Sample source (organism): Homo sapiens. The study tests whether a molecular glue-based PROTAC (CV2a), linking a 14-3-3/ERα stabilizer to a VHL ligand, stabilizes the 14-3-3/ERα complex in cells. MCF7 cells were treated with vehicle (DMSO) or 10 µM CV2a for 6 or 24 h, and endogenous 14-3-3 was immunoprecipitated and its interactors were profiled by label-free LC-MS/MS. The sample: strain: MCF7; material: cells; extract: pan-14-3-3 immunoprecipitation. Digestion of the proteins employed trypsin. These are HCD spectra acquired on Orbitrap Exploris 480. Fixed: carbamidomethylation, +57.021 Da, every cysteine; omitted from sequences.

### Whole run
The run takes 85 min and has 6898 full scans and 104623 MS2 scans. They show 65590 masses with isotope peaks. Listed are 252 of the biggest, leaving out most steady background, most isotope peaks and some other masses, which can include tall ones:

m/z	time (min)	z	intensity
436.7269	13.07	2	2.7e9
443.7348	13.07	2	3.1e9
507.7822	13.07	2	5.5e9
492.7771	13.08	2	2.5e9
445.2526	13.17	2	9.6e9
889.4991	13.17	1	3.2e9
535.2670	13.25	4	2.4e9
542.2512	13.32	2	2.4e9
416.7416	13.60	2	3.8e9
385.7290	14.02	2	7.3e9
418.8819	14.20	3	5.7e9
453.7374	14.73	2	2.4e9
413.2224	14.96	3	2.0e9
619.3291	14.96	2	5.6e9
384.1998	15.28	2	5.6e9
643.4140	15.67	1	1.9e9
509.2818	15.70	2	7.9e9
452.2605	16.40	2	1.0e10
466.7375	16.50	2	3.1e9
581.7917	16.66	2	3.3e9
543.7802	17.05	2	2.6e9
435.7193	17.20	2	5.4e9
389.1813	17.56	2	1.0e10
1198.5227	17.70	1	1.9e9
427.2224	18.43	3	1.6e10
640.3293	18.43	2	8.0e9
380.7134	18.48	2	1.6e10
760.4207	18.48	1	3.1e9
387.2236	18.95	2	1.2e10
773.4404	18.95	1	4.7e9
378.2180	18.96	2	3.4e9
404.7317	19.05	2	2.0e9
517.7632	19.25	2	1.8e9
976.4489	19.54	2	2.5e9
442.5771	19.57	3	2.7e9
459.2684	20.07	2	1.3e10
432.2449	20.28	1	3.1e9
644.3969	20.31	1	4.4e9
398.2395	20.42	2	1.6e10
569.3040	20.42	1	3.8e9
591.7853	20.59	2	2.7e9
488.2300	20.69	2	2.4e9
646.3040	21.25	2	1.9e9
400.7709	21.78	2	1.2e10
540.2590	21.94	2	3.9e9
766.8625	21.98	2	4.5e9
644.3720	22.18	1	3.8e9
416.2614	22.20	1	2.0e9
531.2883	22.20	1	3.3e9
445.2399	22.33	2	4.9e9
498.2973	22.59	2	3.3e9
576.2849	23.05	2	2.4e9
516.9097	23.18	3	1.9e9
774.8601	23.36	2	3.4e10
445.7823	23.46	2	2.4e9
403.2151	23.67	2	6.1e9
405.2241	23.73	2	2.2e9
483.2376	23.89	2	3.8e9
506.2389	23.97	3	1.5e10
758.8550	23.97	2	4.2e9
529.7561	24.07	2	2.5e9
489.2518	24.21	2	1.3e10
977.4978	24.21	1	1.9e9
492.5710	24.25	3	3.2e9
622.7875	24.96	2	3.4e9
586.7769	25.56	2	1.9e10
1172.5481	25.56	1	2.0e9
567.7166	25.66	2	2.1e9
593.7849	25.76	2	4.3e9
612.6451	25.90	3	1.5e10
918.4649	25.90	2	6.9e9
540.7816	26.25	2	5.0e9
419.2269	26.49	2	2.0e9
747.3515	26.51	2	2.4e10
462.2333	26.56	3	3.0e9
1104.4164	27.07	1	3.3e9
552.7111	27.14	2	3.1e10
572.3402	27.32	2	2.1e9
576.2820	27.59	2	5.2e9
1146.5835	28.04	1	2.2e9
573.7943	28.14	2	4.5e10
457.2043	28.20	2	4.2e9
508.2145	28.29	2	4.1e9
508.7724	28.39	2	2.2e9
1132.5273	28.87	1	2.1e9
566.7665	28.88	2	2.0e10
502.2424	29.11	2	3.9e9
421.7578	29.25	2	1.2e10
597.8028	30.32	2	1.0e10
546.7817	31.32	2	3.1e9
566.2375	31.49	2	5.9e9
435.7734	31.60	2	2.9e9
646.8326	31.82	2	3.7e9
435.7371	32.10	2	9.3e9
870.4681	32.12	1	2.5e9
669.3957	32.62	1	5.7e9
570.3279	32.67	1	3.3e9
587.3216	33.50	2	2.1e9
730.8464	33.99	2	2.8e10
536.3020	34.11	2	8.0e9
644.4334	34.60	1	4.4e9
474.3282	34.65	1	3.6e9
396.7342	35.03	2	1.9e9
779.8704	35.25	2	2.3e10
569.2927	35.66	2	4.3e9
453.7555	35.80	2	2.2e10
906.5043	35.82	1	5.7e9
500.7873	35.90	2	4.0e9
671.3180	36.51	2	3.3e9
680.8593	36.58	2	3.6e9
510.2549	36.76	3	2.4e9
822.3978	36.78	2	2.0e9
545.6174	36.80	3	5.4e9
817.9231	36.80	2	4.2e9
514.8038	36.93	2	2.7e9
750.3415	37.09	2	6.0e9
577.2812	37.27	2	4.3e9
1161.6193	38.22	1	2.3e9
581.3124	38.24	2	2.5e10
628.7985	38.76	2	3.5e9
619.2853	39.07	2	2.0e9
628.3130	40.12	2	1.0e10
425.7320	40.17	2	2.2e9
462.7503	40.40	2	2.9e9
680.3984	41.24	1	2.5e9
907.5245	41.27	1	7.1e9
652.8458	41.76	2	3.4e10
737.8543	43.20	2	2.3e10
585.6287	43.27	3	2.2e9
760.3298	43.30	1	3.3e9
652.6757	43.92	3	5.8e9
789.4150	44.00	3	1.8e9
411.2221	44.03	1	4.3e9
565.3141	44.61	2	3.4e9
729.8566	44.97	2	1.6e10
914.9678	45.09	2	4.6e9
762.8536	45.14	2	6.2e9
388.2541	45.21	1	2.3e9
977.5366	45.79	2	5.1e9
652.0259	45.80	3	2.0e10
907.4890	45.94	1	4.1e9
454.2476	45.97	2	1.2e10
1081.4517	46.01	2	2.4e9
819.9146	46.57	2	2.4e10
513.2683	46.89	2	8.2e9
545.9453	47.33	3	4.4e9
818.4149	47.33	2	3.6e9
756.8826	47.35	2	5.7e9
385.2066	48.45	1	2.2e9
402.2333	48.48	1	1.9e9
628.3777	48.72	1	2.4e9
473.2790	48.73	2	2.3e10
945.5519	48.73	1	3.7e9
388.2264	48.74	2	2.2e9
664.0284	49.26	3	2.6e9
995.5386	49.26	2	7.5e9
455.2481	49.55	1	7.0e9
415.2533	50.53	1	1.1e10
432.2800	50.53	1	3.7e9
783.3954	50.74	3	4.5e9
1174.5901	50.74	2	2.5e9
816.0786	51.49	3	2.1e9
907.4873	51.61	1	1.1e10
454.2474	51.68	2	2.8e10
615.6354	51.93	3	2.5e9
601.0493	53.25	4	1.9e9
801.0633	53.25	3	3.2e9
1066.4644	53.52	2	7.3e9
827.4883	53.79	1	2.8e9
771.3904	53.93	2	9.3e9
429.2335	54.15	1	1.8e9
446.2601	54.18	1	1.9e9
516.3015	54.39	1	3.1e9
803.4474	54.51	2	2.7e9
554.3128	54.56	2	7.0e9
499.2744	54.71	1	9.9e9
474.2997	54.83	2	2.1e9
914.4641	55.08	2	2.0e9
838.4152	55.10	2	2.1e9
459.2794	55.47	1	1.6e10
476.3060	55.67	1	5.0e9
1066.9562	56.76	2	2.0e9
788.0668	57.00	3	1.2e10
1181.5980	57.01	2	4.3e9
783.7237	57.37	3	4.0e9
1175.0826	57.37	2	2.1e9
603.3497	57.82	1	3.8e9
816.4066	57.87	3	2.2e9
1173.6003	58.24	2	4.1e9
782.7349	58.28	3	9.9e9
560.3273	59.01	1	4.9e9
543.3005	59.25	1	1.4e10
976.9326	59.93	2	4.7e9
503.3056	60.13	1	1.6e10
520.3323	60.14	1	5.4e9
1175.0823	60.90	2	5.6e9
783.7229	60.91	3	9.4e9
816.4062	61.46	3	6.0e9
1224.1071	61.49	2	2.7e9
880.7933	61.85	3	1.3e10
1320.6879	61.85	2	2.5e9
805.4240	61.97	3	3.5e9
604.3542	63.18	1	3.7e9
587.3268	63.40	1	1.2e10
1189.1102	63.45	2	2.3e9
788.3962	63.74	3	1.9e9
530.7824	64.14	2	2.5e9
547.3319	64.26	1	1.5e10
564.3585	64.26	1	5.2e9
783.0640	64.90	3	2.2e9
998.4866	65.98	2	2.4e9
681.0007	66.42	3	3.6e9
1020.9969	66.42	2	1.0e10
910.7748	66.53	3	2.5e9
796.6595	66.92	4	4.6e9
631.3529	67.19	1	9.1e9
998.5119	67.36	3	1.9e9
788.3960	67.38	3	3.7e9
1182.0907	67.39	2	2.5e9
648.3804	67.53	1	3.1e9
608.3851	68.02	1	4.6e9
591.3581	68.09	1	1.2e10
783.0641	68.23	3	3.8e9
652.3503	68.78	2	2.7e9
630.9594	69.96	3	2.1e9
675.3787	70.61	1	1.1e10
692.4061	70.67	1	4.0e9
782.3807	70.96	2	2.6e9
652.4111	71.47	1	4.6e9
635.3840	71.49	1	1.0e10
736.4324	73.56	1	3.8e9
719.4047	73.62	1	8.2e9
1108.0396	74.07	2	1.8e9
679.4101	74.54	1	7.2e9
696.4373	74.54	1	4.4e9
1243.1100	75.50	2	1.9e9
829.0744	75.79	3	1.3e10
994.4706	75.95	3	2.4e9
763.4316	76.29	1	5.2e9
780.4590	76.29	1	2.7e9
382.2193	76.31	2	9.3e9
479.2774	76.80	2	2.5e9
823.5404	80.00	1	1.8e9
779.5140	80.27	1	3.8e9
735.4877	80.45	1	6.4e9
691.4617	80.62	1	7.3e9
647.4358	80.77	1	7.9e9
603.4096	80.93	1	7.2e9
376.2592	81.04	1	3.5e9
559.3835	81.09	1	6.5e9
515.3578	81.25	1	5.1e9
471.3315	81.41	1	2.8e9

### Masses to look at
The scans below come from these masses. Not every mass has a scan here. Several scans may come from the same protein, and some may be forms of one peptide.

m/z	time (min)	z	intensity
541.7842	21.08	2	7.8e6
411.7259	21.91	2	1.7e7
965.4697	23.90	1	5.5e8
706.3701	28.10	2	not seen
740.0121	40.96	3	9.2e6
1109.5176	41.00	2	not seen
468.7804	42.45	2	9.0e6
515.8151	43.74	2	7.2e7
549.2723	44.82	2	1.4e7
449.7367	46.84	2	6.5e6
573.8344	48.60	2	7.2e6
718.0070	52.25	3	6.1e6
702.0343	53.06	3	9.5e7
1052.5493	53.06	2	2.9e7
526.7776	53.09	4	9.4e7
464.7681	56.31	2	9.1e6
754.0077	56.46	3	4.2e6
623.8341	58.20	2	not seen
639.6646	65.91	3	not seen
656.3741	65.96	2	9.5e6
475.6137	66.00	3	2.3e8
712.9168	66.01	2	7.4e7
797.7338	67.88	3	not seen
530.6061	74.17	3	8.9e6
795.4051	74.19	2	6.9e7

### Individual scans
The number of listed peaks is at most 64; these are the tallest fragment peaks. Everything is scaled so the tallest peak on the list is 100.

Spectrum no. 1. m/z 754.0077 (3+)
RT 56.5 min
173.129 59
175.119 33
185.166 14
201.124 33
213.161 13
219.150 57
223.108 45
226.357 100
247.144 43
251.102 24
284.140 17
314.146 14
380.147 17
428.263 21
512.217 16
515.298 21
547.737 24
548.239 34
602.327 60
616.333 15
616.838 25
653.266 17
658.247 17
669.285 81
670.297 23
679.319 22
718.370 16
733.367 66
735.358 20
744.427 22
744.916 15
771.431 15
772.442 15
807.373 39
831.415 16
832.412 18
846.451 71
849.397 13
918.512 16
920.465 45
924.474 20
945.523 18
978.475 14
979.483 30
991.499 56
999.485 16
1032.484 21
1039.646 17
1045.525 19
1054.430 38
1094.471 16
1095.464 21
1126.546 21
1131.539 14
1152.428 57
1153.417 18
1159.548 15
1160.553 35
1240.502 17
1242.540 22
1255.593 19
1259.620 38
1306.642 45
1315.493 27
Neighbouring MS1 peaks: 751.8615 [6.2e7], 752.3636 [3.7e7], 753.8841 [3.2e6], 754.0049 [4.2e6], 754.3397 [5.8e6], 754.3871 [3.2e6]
Fragment ions: 175.119 y1 | 428.263 y4 | 515.298 y5 | 602.327 y6 | 733.367 y7 | 846.451 y8 | 945.523 y9 | 1152.428 b11 | 1315.493 b12 | 314.146 b3-18
What it could be:
1. APYTCGGDSDQYVLMSSPVGR	good, 90%
Protein: Insulin receptor substrate 2 (IRS2, Q9Y4H2)

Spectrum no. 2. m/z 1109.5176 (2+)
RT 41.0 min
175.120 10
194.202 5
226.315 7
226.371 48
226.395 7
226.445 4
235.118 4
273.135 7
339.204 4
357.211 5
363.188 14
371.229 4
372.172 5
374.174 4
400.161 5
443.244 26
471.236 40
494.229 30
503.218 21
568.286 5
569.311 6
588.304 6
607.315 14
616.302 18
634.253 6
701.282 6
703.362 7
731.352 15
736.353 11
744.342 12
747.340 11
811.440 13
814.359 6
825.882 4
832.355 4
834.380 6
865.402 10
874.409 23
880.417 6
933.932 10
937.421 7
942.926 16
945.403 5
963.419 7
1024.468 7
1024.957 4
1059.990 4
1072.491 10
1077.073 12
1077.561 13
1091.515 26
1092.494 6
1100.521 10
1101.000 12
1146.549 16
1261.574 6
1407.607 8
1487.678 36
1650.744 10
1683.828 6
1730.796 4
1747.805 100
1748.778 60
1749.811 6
Fragment ions: 175.120 y1 | 569.311 y5 | 811.440 y7 | 1146.549 y10 | 1261.574 y11 | 1487.678 y13 | 744.342 y13^2 | 1650.744 y14 | 825.882 y14^2 | 1747.805 y15 | 874.409 y15^2 | 942.926 y16^2 | 1024.468 y17^2 | 1059.990 y18^2 | 471.236 b4 | 568.286 b5 | 731.352 b6 | 1072.491 b9 | 1407.607 b12 | 1730.796 y15-17 | 865.402 y15-18^2 | 933.932 y16-18^2 | 443.244 a4 | 703.362 a6 | 1100.521 prec-18^2 | 1101.000 prec-17^2 | 235.118 internal-HP
What it could be:
1. VAYHPYPEDYGDIEIGSHR	firm, 99%
Protein: Insulin receptor substrate 2 (IRS2, Q9Y4H2)

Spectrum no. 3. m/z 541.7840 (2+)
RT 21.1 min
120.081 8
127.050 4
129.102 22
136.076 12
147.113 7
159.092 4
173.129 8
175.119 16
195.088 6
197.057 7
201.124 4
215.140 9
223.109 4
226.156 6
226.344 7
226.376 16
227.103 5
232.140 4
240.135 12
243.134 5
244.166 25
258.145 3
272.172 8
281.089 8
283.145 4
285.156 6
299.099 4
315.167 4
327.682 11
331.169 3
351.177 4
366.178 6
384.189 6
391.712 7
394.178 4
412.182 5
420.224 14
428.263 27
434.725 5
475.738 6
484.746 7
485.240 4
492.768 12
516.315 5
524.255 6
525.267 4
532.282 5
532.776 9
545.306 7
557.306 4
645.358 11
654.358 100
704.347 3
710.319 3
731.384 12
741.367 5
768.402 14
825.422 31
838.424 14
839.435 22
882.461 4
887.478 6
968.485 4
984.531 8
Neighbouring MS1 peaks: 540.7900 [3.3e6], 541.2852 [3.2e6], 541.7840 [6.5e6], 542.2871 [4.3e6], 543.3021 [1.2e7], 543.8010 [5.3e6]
Fragment ions: 175.119 y1 | 232.140 y2 | 428.263 y4 | 557.306 y5 | 654.358 y6 | 327.682 y6^2 | 768.402 y7 | 825.422 y8 | 258.145 b3 | 315.167 b4 | 127.050 b2-18 | 240.135 b3-18 | 412.182 b5-17 | 532.776 prec-18^2 | 285.156 internal-LGN
What it could be:
1. GSLGNPEPVGR	firm, 99%
Protein: Centrosomal protein of 170 kDa protein B (CEP170B, Q9Y4F5)

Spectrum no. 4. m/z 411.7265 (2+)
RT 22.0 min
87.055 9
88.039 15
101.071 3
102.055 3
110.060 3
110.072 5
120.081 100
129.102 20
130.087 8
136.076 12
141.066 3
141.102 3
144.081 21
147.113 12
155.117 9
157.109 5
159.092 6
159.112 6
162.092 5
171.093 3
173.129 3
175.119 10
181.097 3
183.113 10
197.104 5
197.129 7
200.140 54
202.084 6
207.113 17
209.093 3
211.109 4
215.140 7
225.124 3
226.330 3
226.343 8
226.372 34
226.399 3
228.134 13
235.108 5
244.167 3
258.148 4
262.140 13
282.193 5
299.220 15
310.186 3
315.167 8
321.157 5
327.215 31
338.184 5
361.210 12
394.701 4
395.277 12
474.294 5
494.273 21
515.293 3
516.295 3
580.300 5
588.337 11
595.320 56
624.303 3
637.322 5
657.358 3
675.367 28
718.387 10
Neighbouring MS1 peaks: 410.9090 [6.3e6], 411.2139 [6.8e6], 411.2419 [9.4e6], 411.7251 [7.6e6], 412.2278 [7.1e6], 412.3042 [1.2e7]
Fragment ions: 175.119 y1 | 338.184 y2 | 494.273 y4 | 595.320 y5 | 228.134 b2 | 157.109 y1-18 | 321.157 y2-17 | 211.109 b2-17 | 87.055 a1 | 200.140 a2 | 258.148 internal-TGV | 136.076 imm(Y)
What it could be:
1. NLTGVYR	good, 95%
Protein: Insulin receptor substrate 2 (IRS2, Q9Y4H2)

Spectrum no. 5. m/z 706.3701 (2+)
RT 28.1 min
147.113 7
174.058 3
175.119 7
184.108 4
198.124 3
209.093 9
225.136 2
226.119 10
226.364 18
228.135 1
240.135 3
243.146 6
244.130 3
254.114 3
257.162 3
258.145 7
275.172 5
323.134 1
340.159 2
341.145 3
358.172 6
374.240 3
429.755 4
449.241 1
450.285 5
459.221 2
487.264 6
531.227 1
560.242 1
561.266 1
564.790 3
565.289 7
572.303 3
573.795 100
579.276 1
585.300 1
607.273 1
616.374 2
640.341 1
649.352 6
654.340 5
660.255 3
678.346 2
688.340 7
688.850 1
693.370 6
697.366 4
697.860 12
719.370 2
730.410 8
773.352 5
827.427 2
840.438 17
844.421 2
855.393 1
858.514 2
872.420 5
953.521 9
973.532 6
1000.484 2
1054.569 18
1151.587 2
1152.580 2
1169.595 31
Fragment ions: 175.119 y1 | 450.285 y3 | 693.370 y5 | 840.438 y6 | 953.521 y7 | 1054.569 y8 | 1169.595 y9 | 585.300 y9^2 | 649.352 y10^2 | 243.146 b2 | 358.172 b3 | 459.221 b4 | 572.303 b5 | 719.370 b6 | 1151.587 y9-18 | 1152.580 y9-17 | 640.341 y10-18^2 | 225.136 b2-18 | 226.119 b2-17 | 340.159 b3-18 | 341.145 b3-17 | 697.366 prec-18^2 | 697.860 prec-17^2
What it could be:
1. NKDTLFQDFKR	firm, 99%
Protein: Unconventional myosin-Id (MYO1D, O94832)

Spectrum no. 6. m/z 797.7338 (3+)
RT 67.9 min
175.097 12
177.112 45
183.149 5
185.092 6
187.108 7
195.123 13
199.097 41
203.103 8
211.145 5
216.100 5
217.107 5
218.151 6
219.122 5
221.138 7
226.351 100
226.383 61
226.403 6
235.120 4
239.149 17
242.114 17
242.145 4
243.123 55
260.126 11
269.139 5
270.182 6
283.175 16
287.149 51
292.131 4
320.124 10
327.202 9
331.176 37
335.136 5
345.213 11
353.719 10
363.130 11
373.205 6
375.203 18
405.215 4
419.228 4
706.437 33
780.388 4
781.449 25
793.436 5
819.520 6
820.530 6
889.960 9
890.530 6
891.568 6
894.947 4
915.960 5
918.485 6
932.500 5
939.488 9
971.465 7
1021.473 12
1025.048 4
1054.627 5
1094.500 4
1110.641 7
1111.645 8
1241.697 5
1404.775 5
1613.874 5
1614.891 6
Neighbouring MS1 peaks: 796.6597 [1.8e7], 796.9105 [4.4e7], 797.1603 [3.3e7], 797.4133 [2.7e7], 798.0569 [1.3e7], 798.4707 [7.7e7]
Fragment ions: 780.388 y6 | 1613.874 y13 | 1614.891 y13 isotope
What it could be:
1. CTVSVETRLNQPQPDFTKNR selected as M+1	tentative, 45%
2. GSLFMCSIVQGCKRTYLSQR	speculative, 15%
Protein: Unconventional myosin-Id (MYO1D, O94832), if the peptide is right

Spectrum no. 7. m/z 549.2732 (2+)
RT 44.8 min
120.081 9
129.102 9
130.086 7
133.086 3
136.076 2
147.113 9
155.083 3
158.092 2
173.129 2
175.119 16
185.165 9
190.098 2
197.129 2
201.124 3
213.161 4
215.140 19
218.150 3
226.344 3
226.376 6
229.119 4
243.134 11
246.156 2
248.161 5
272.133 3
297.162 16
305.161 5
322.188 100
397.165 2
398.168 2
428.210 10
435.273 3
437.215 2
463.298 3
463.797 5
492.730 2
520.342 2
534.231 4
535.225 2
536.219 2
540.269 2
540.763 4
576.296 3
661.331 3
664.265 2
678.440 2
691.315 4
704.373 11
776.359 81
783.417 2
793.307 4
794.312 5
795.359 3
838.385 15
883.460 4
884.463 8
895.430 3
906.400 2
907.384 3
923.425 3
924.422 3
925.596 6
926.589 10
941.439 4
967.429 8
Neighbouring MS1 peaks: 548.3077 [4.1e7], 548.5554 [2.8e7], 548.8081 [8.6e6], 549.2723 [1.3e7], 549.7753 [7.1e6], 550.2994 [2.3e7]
Fragment ions: 175.119 y1 | 322.188 y2 | 437.215 y3 | 297.162 y4^2 | 428.210 y6^2 | 492.730 y7^2 | 243.134 b2 | 661.331 b5 | 776.359 b6 | 923.425 b7 | 158.092 y1-17 | 305.161 y2-17 | 691.315 y5-17 | 838.385 y6-17 | 967.429 y7-17 | 906.400 b7-17 | 215.140 a2 | 895.430 a7 | 540.269 prec-18^2 | 540.763 prec-17^2 | 272.133 internal-DR | 534.231 internal-FDRD | 120.081 imm(F) | 924.422 b7 isotope
What it could be:
1. LEFDRDFR	firm, 99%
Protein: Unconventional myosin-Id (MYO1D, O94832)

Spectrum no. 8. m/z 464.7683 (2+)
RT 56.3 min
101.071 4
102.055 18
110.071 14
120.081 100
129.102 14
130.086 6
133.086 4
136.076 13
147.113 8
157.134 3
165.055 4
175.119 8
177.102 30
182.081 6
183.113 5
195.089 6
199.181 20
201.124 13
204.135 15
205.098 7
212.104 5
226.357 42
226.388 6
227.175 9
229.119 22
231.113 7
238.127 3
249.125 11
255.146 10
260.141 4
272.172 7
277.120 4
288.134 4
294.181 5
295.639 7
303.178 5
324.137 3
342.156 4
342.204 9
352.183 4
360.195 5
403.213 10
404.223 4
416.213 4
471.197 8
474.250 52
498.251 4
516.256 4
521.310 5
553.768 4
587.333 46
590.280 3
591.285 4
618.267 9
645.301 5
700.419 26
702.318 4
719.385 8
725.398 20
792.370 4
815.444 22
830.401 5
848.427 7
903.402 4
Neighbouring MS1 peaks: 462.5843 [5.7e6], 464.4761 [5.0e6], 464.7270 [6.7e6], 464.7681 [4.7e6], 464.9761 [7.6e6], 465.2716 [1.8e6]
Fragment ions: 175.119 y1 | 272.172 y2 | 403.213 y3 | 474.250 y4 | 587.333 y5 | 700.419 y6 | 815.444 y7 | 229.119 b2 | 342.204 b3 | 255.146 y2-17 | 201.124 a2
What it could be:
1. LDILAMPR	firm, 99%
Protein: Centrosomal protein of 170 kDa protein B (CEP170B, Q9Y4F5)

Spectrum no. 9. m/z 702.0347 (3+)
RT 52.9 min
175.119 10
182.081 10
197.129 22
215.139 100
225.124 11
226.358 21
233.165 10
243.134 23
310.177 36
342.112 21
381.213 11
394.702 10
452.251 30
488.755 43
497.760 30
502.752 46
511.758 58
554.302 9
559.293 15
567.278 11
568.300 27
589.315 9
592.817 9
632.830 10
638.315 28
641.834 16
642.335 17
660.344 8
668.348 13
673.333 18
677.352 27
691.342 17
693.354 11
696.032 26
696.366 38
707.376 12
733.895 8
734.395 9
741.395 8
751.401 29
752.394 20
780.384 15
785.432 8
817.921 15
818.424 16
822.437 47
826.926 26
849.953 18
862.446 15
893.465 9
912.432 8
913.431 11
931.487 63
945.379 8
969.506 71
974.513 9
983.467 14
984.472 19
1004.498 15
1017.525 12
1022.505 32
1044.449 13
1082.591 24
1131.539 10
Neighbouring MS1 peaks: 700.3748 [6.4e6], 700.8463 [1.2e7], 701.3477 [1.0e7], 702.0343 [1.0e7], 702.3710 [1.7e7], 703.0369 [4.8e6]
Fragment ions: 310.177 y2 | 381.213 y3 | 452.251 y4 | 567.278 y5 | 638.315 y6 | 751.401 y7 | 822.437 y8 | 969.506 y9 | 1082.591 y10 | 707.376 y13^2 | 785.432 y14^2 | 849.953 y15^2 | 931.487 y16^2 | 243.134 b2 | 691.342 b5 | 394.702 b6^2 | 1022.505 b8 | 511.758 b8^2 | 568.300 b9^2 | 641.834 b10^2 | 677.352 b11^2 | 733.895 b12^2 | 826.926 b14^2 | 862.446 b15^2 | 225.124 b2-18 | 673.333 b5-18 | 1004.498 b8-18 | 502.752 b8-18^2 | 559.293 b9-18^2 | 632.830 b10-18^2 | 668.348 b11-18^2 | 817.921 b14-18^2 | 215.139 a2 | 696.032 prec-18^3 | 696.366 prec-17^3 | 642.335 b10^2 isotope | 734.395 b12^2 isotope | 818.424 b14-18^2 isotope
What it could be:
1. ELYERPPHLFAIADAAYK	firm, 99%
Protein: Unconventional myosin-Id (MYO1D, O94832)

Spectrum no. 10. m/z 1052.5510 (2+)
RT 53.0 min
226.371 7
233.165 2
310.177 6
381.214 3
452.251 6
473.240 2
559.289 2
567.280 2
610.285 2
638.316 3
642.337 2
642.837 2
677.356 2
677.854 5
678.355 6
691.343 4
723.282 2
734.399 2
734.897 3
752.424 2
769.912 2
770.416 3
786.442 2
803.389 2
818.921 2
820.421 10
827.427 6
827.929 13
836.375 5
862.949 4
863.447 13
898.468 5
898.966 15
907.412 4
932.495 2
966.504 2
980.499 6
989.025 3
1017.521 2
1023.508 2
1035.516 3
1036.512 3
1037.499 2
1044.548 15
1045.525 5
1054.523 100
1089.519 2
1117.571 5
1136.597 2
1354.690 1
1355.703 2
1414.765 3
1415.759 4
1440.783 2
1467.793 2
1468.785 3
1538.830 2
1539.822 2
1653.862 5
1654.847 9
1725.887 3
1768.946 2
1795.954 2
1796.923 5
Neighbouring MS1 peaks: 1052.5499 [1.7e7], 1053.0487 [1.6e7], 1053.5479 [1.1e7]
Same neutral mass as scan 9, at another charge and at about the same time. Shared peaks include scan 9's b5, b11^2, y2, y3, y4, y5 and y6.
Fragment ions: 310.177 y2 | 381.214 y3 | 452.251 y4 | 567.280 y5 | 638.316 y6 | 691.343 b5 | 677.356 b11^2 | 559.289 b9-18^2
What it could be:
1. ELYERPPHLFAIADAAYK	good, 90%
Protein: Unconventional myosin-Id (MYO1D, O94832)

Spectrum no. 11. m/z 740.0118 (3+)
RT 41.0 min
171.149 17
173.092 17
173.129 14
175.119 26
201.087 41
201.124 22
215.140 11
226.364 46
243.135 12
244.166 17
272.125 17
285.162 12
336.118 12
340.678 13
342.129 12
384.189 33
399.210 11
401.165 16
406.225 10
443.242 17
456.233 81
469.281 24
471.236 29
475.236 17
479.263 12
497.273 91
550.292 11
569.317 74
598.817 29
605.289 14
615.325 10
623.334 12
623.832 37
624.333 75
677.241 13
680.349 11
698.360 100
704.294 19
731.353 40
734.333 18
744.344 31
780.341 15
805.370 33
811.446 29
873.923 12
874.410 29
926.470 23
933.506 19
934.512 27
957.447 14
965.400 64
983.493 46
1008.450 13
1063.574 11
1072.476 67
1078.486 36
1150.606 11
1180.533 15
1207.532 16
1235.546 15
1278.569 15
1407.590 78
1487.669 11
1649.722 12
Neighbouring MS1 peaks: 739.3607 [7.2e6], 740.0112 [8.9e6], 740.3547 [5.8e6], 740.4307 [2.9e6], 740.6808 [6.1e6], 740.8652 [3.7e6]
Same neutral mass as scan 2, in a different charge state and at about the same time. Shared peaks include that scan's b9, b12, y1, y5, y7, y13, y13^2 and y15^2.
Fragment ions: 175.119 y1 | 399.210 y3 | 456.233 y4 | 569.317 y5 | 285.162 y5^2 | 698.360 y6 | 811.446 y7 | 406.225 y7^2 | 926.470 y8 | 983.493 y9 | 1487.669 y13 | 744.344 y13^2 | 874.410 y15^2 | 471.236 b4 | 731.353 b6 | 957.447 b8 | 1072.476 b9 | 1235.546 b10 | 1407.590 b12 | 704.294 b12^2 | 1649.722 b14 | 680.349 y6-18 | 340.678 y6-18^2 | 443.242 a4 | 734.333 prec-17^3 | 215.140 internal-IE-28 | 243.135 internal-IE | 336.118 internal-DYG | 342.129 internal-PED | 677.241 internal-PEDYGD
What it could be:
1. VAYHPYPEDYGDIEIGSHR	firm, 99%
Protein: Insulin receptor substrate 2 (IRS2, Q9Y4H2)

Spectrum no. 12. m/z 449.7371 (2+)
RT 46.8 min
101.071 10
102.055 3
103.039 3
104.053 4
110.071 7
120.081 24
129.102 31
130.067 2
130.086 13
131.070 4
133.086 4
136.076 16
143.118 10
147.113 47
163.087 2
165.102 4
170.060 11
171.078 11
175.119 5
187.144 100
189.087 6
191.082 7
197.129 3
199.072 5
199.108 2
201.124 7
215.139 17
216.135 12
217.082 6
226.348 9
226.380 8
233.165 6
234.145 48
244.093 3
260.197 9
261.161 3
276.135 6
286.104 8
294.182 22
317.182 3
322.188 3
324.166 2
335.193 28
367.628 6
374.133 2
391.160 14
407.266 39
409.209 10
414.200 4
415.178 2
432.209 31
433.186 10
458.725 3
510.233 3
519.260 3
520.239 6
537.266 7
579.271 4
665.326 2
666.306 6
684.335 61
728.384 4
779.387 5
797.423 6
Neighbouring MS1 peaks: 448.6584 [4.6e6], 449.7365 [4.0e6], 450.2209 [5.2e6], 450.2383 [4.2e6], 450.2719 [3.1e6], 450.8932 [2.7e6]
Fragment ions: 147.113 y1 | 294.182 y2 | 409.209 y3 | 537.266 y4 | 684.335 y5 | 797.423 y6 | 215.139 b2 | 129.102 y1-18 | 130.086 y1-17 | 519.260 y4-18 | 520.239 y4-17 | 197.129 b2-18 | 187.144 a2 | 233.165 internal-LF-28 | 244.093 internal-QD | 261.161 internal-LF | 276.135 internal-FQ | 391.160 internal-FQD | 101.071 imm(Q) | 120.081 imm(F)
What it could be:
1. TLFQDFK	firm, 99%
Protein: Unconventional myosin-Id (MYO1D, O94832)

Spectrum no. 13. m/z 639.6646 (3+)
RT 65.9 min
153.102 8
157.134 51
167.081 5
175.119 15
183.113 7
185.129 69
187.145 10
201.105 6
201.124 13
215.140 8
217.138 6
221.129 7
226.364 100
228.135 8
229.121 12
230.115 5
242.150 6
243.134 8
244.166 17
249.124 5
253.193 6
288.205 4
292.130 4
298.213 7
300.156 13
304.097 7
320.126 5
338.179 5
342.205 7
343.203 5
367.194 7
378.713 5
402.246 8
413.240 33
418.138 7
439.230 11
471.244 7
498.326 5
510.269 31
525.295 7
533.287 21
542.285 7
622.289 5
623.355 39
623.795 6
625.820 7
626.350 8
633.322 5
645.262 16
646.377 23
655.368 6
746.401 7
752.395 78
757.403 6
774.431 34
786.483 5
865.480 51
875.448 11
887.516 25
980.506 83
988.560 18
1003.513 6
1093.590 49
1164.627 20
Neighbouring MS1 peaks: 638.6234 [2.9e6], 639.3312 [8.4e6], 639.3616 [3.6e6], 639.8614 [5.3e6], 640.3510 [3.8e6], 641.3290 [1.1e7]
Fragment ions: 175.119 y1 | 288.205 y2 | 402.246 y3 | 533.287 y4 | 646.377 y5 | 774.431 y6 | 887.516 y7 | 988.560 y8 | 228.135 b2 | 645.262 b5 | 757.403 y6-17 | 633.322 prec-18^3
What it could be:
1. LNCEQPSVTLQLMNIR selected as M+1	firm, 99%
Protein: Insulin receptor substrate 2 (IRS2, Q9Y4H2)

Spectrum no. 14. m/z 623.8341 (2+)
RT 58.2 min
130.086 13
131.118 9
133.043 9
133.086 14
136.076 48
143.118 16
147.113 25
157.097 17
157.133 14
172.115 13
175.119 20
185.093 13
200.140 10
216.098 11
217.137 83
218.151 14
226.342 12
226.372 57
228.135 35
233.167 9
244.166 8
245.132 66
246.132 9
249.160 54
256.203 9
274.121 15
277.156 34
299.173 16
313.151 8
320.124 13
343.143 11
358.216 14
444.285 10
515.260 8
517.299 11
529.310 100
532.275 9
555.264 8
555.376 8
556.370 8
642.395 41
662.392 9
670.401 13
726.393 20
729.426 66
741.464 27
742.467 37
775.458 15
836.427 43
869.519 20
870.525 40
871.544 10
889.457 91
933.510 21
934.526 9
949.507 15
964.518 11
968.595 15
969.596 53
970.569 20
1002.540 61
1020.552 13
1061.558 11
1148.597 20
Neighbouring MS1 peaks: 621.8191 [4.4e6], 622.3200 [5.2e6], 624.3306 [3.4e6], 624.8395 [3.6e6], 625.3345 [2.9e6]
Fragment ions: 175.119 y1 | 529.310 y5 | 642.395 y6 | 729.426 y7 | 889.457 y8 | 1002.540 y9 | 245.132 b2 | 358.216 b3 | 217.137 a2 | 133.043 imm(C(cam))
What it could be:
1. MLLCSIPLSGR	firm, 99%
Protein: Protein virilizer homolog (VIRMA, Q69YN4)

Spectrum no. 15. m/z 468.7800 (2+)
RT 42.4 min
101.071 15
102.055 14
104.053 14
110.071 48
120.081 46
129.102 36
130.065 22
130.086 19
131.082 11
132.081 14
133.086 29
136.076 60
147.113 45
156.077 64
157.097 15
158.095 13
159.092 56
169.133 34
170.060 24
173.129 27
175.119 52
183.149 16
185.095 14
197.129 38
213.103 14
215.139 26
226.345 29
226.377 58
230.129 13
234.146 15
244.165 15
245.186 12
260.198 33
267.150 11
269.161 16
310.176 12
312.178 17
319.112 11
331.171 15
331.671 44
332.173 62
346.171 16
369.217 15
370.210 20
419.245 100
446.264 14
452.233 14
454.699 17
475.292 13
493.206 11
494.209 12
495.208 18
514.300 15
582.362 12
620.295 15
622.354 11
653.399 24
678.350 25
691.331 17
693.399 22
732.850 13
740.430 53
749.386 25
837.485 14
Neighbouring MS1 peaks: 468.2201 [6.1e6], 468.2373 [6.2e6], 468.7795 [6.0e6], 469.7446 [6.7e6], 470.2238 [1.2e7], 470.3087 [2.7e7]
Fragment ions: 156.077 y1 | 269.161 y2 | 370.210 y3 | 582.362 y5 | 653.399 y6 | 740.430 y7 | 837.485 y8 | 419.245 y8^2 | 197.129 b2 | 169.133 a2 | 369.217 internal-PSAL | 110.071 imm(H)
What it could be:
1. VPSALVTLH	firm, 99%
Protein: Protein virilizer homolog (VIRMA, Q69YN4)

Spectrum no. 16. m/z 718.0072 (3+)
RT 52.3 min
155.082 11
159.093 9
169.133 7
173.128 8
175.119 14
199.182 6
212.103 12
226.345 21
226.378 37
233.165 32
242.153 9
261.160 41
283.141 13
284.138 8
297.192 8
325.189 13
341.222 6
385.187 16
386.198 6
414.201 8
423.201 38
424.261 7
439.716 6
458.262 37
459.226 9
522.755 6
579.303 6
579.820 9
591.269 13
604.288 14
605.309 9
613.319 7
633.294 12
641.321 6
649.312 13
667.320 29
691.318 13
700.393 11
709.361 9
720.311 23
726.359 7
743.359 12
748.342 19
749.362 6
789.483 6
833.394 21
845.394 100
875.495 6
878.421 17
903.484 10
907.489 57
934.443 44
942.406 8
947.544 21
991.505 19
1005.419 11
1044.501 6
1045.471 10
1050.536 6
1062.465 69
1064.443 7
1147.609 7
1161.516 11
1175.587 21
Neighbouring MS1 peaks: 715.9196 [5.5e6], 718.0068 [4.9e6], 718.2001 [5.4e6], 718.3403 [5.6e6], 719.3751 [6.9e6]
Fragment ions: 175.119 y1 | 604.288 y6 | 691.318 y7 | 748.342 y8 | 845.394 y9 | 423.201 y9^2 | 1005.419 y10 | 1062.465 y11 | 1161.516 y12 | 743.359 y16^2 | 284.138 b2 | 385.187 b3 | 667.320 b6 | 878.421 b9 | 991.505 b10 | 1147.609 b12 | 414.201 y9-18^2 | 649.312 b6-18 | 155.082 internal-PG | 212.103 internal-PGG | 283.141 internal-PGQ | 325.189 internal-PGGL | 159.093 imm(W)
What it could be:
1. PWTPGQPGGLVGCPGSGGSPMR	firm, 99%
Protein: Insulin receptor substrate 2 (IRS2, Q9Y4H2)

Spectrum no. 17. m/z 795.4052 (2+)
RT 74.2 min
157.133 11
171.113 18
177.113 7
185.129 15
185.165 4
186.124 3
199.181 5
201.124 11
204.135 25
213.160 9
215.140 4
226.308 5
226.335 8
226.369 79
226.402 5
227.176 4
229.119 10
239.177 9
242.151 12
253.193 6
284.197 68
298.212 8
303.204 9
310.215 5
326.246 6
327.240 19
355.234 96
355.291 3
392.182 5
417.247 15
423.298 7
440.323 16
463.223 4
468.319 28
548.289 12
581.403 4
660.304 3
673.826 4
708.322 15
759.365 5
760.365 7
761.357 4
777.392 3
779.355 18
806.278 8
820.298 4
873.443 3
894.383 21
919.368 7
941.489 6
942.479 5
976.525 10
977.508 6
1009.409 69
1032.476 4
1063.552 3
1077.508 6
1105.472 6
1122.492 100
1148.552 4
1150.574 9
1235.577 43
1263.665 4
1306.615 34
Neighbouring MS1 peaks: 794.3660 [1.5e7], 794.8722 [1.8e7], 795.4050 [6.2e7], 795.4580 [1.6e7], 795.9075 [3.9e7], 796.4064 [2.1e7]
Fragment ions: 204.135 y2 | 303.204 y3 | 417.247 y4 | 548.289 y5 | 708.322 y6 | 779.355 y7 | 894.383 y8 | 1009.409 y9 | 1122.492 y10 | 1235.577 y11 | 1306.615 y12 | 171.113 b2 | 284.197 b3 | 355.234 b4 | 468.319 b5 | 581.403 b6 | 186.124 y2-18 | 1105.472 y10-17 | 327.240 a4 | 440.323 a5 | 157.133 internal-IA-28 | 185.129 internal-IA | 199.181 internal-II-28 | 201.124 internal-LD-28 | 227.176 internal-II | 229.119 internal-LD | 298.212 internal-IIA
What it could be:
1. GIIAILDDACMNVGK	firm, 99%
Protein: Unconventional myosin-Id (MYO1D, O94832)

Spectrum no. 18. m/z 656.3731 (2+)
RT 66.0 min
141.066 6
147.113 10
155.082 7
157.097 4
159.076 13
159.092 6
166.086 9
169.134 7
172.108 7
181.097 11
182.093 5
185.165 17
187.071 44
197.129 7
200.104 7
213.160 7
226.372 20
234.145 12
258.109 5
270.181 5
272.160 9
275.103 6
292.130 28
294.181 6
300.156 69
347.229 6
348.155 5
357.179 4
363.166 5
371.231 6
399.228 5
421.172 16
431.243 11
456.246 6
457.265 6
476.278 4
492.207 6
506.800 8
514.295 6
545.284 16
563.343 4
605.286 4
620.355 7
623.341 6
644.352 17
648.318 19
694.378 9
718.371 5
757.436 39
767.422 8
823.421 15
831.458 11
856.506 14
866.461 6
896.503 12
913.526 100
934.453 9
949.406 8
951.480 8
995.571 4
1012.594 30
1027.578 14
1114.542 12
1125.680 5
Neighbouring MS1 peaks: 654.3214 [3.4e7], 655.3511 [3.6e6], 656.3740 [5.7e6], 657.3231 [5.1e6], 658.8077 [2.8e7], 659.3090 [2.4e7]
Fragment ions: 147.113 y1 | 294.181 y2 | 431.243 y3 | 545.284 y4 | 644.352 y5 | 757.436 y6 | 856.506 y7 | 913.526 y8 | 457.265 y8^2 | 1012.594 y9 | 506.800 y9^2 | 1125.680 y10 | 563.343 y10^2 | 187.071 b2 | 300.156 b3 | 399.228 b4 | 456.246 b5 | 896.503 y8-17 | 995.571 y9-17 | 159.076 a2 | 272.160 a3 | 371.231 a4 | 157.097 internal-VG | 185.165 internal-LV-28 | 213.160 internal-LV | 270.181 internal-LVG
What it could be:
1. GELVGVLVNHFK	firm, 99%
Protein: Unconventional myosin-Id (MYO1D, O94832)

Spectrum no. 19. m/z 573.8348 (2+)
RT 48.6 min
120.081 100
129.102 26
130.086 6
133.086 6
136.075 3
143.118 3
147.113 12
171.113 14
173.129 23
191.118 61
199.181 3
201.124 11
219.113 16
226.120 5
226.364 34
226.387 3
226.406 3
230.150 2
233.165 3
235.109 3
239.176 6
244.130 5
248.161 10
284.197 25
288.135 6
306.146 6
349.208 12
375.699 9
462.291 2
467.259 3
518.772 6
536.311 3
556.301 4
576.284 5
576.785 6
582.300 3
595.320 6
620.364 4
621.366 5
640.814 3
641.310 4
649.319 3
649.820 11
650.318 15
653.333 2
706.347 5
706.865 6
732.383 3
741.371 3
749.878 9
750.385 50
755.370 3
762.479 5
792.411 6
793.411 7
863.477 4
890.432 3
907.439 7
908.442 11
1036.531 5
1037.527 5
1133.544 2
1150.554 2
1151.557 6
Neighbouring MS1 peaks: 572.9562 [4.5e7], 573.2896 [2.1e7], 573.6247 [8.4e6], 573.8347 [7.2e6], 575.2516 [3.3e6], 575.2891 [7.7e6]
Fragment ions: 582.300 y6 | 653.333 y7 | 750.385 y8 | 375.699 y8^2 | 863.477 y9 | 171.113 b2 | 284.197 b3 | 143.118 a2
What it could be:
1. VALLPAGGALQH	fair, 80%
Protein: Insulin receptor substrate 2 (IRS2, Q9Y4H2), if the peptide is right

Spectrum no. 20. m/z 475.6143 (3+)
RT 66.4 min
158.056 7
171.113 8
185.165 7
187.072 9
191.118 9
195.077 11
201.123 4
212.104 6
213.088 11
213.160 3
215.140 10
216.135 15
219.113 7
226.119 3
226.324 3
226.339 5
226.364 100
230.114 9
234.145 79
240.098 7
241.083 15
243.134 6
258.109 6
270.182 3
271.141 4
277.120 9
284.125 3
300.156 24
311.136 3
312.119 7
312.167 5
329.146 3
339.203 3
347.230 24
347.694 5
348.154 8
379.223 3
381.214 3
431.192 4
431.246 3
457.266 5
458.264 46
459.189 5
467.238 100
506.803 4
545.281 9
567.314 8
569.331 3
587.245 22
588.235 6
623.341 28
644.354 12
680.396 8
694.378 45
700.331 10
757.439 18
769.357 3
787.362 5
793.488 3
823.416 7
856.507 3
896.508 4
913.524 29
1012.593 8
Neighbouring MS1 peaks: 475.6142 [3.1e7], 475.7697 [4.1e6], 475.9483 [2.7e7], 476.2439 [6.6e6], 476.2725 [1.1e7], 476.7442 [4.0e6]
Against scan 18, this peptide measures about 113.09 Da heavier. Shared peaks include that scan's y4, y5, y6, y7, y8, y8^2, y9 and y9^2. Moved by the same mass: that scan's b2 to 300.156 (b3 here), b5 to 569.331 (b6 here).
Fragment ions: 431.246 y3 | 545.281 y4 | 644.354 y5 | 757.439 y6 | 379.223 y6^2 | 856.507 y7 | 913.524 y8 | 457.266 y8^2 | 1012.593 y9 | 506.803 y9^2 | 171.113 b2 | 300.156 b3 | 569.331 b6 | 896.508 y8-17
What it could be:
1. IGELVGVLVNHFK	firm, 99%
Protein: Unconventional myosin-Id (MYO1D, O94832)

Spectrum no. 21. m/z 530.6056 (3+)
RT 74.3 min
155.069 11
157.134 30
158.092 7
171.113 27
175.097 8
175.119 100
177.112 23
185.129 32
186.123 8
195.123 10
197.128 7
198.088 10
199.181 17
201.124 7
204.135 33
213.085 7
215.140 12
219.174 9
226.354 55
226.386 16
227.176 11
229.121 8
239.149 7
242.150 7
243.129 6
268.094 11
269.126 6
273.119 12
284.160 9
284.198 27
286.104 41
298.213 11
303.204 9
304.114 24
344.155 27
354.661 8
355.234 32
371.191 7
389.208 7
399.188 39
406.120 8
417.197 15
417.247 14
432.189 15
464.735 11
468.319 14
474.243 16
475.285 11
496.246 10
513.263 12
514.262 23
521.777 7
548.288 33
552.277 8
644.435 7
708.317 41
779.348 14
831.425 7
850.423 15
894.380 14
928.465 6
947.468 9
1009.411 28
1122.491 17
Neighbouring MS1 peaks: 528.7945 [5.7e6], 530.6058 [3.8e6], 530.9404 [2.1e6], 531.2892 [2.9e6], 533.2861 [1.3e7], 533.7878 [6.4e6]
Same neutral mass as scan 17, at another charge and at about the same time. Shared peaks include scan 17's y3, y4, y5, y6, y7, y8, y9 and y10.
Fragment ions: 204.135 y2 | 303.204 y3 | 417.247 y4 | 548.288 y5 | 708.317 y6 | 354.661 y6^2 | 779.348 y7 | 894.380 y8 | 1009.411 y9 | 1122.491 y10 | 171.113 b2 | 284.198 b3 | 355.234 b4 | 468.319 b5 | 186.123 y2-18 | 298.213 internal-IIA | 406.120 internal-CMN
What it could be:
1. GIIAILDDACMNVGK	firm, 99%
Protein: Unconventional myosin-Id (MYO1D, O94832)

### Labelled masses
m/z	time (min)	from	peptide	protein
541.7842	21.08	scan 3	GSLGNPEPVGR	CEP170B
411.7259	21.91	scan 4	NLTGVYR	IRS2
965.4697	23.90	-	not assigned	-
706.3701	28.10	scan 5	NKDTLFQDFKR	MYO1D
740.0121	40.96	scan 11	VAYHPYPEDYGDIEIGSHR	IRS2
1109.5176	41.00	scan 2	VAYHPYPEDYGDIEIGSHR	IRS2
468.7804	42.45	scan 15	VPSALVTLH	VIRMA
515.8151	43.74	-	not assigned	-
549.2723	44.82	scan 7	LEFDRDFR	MYO1D
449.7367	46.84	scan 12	TLFQDFK	MYO1D
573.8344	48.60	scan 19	VALLPAGGALQH (uncertain)	IRS2, if the peptide is right
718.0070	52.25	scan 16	PWTPGQPGGLVGCPGSGGSPMR	IRS2
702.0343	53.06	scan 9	ELYERPPHLFAIADAAYK	MYO1D
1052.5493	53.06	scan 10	ELYERPPHLFAIADAAYK	MYO1D
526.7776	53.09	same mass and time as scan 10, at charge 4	ELYERPPHLFAIADAAYK	MYO1D
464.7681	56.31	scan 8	LDILAMPR	CEP170B
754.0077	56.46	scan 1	APYTCGGDSDQYVLMSSPVGR	IRS2
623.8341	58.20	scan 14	MLLCSIPLSGR	VIRMA
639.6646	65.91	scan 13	LNCEQPSVTLQLMNIR selected as M+1	IRS2
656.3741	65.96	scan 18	GELVGVLVNHFK	MYO1D
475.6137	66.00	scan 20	IGELVGVLVNHFK	MYO1D
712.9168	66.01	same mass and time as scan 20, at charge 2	IGELVGVLVNHFK	MYO1D
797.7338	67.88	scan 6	CTVSVETRLNQPQPDFTKNR selected as M+1 (only a guess)	MYO1D, if the peptide is right
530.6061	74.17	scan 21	GIIAILDDACMNVGK	MYO1D
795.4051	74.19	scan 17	GIIAILDDACMNVGK	MYO1D

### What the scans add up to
- Scans 1, 2, 4, 11, 13 and 16: 5 peptides of Insulin receptor substrate 2 (IRS2, Q9Y4H2). These scans cover residues 212-218, 231-246, 623-641, 812-832 and 1219-1240 of its 1338 residues. Scan 19 may belong here too.
- Scans 3 and 8: 2 peptides of Centrosomal protein of 170 kDa protein B (CEP170B, Q9Y4F5). These scans cover residues 1145-1155 and 1167-1174 of its 1589 residues.
- Scans 5, 7, 9, 10, 12, 17, 18, 20 and 21: 7 peptides of Unconventional myosin-Id (MYO1D, O94832). These scans cover residues 70-87, 451-465, 497-504, 523-533 and 942-954 of its 1006 residues. Scan 6 may belong here too.
- Scans 14 and 15: 2 peptides of Protein virilizer homolog (VIRMA, Q69YN4). These scans cover residues 1033-1052 of its 1812 residues.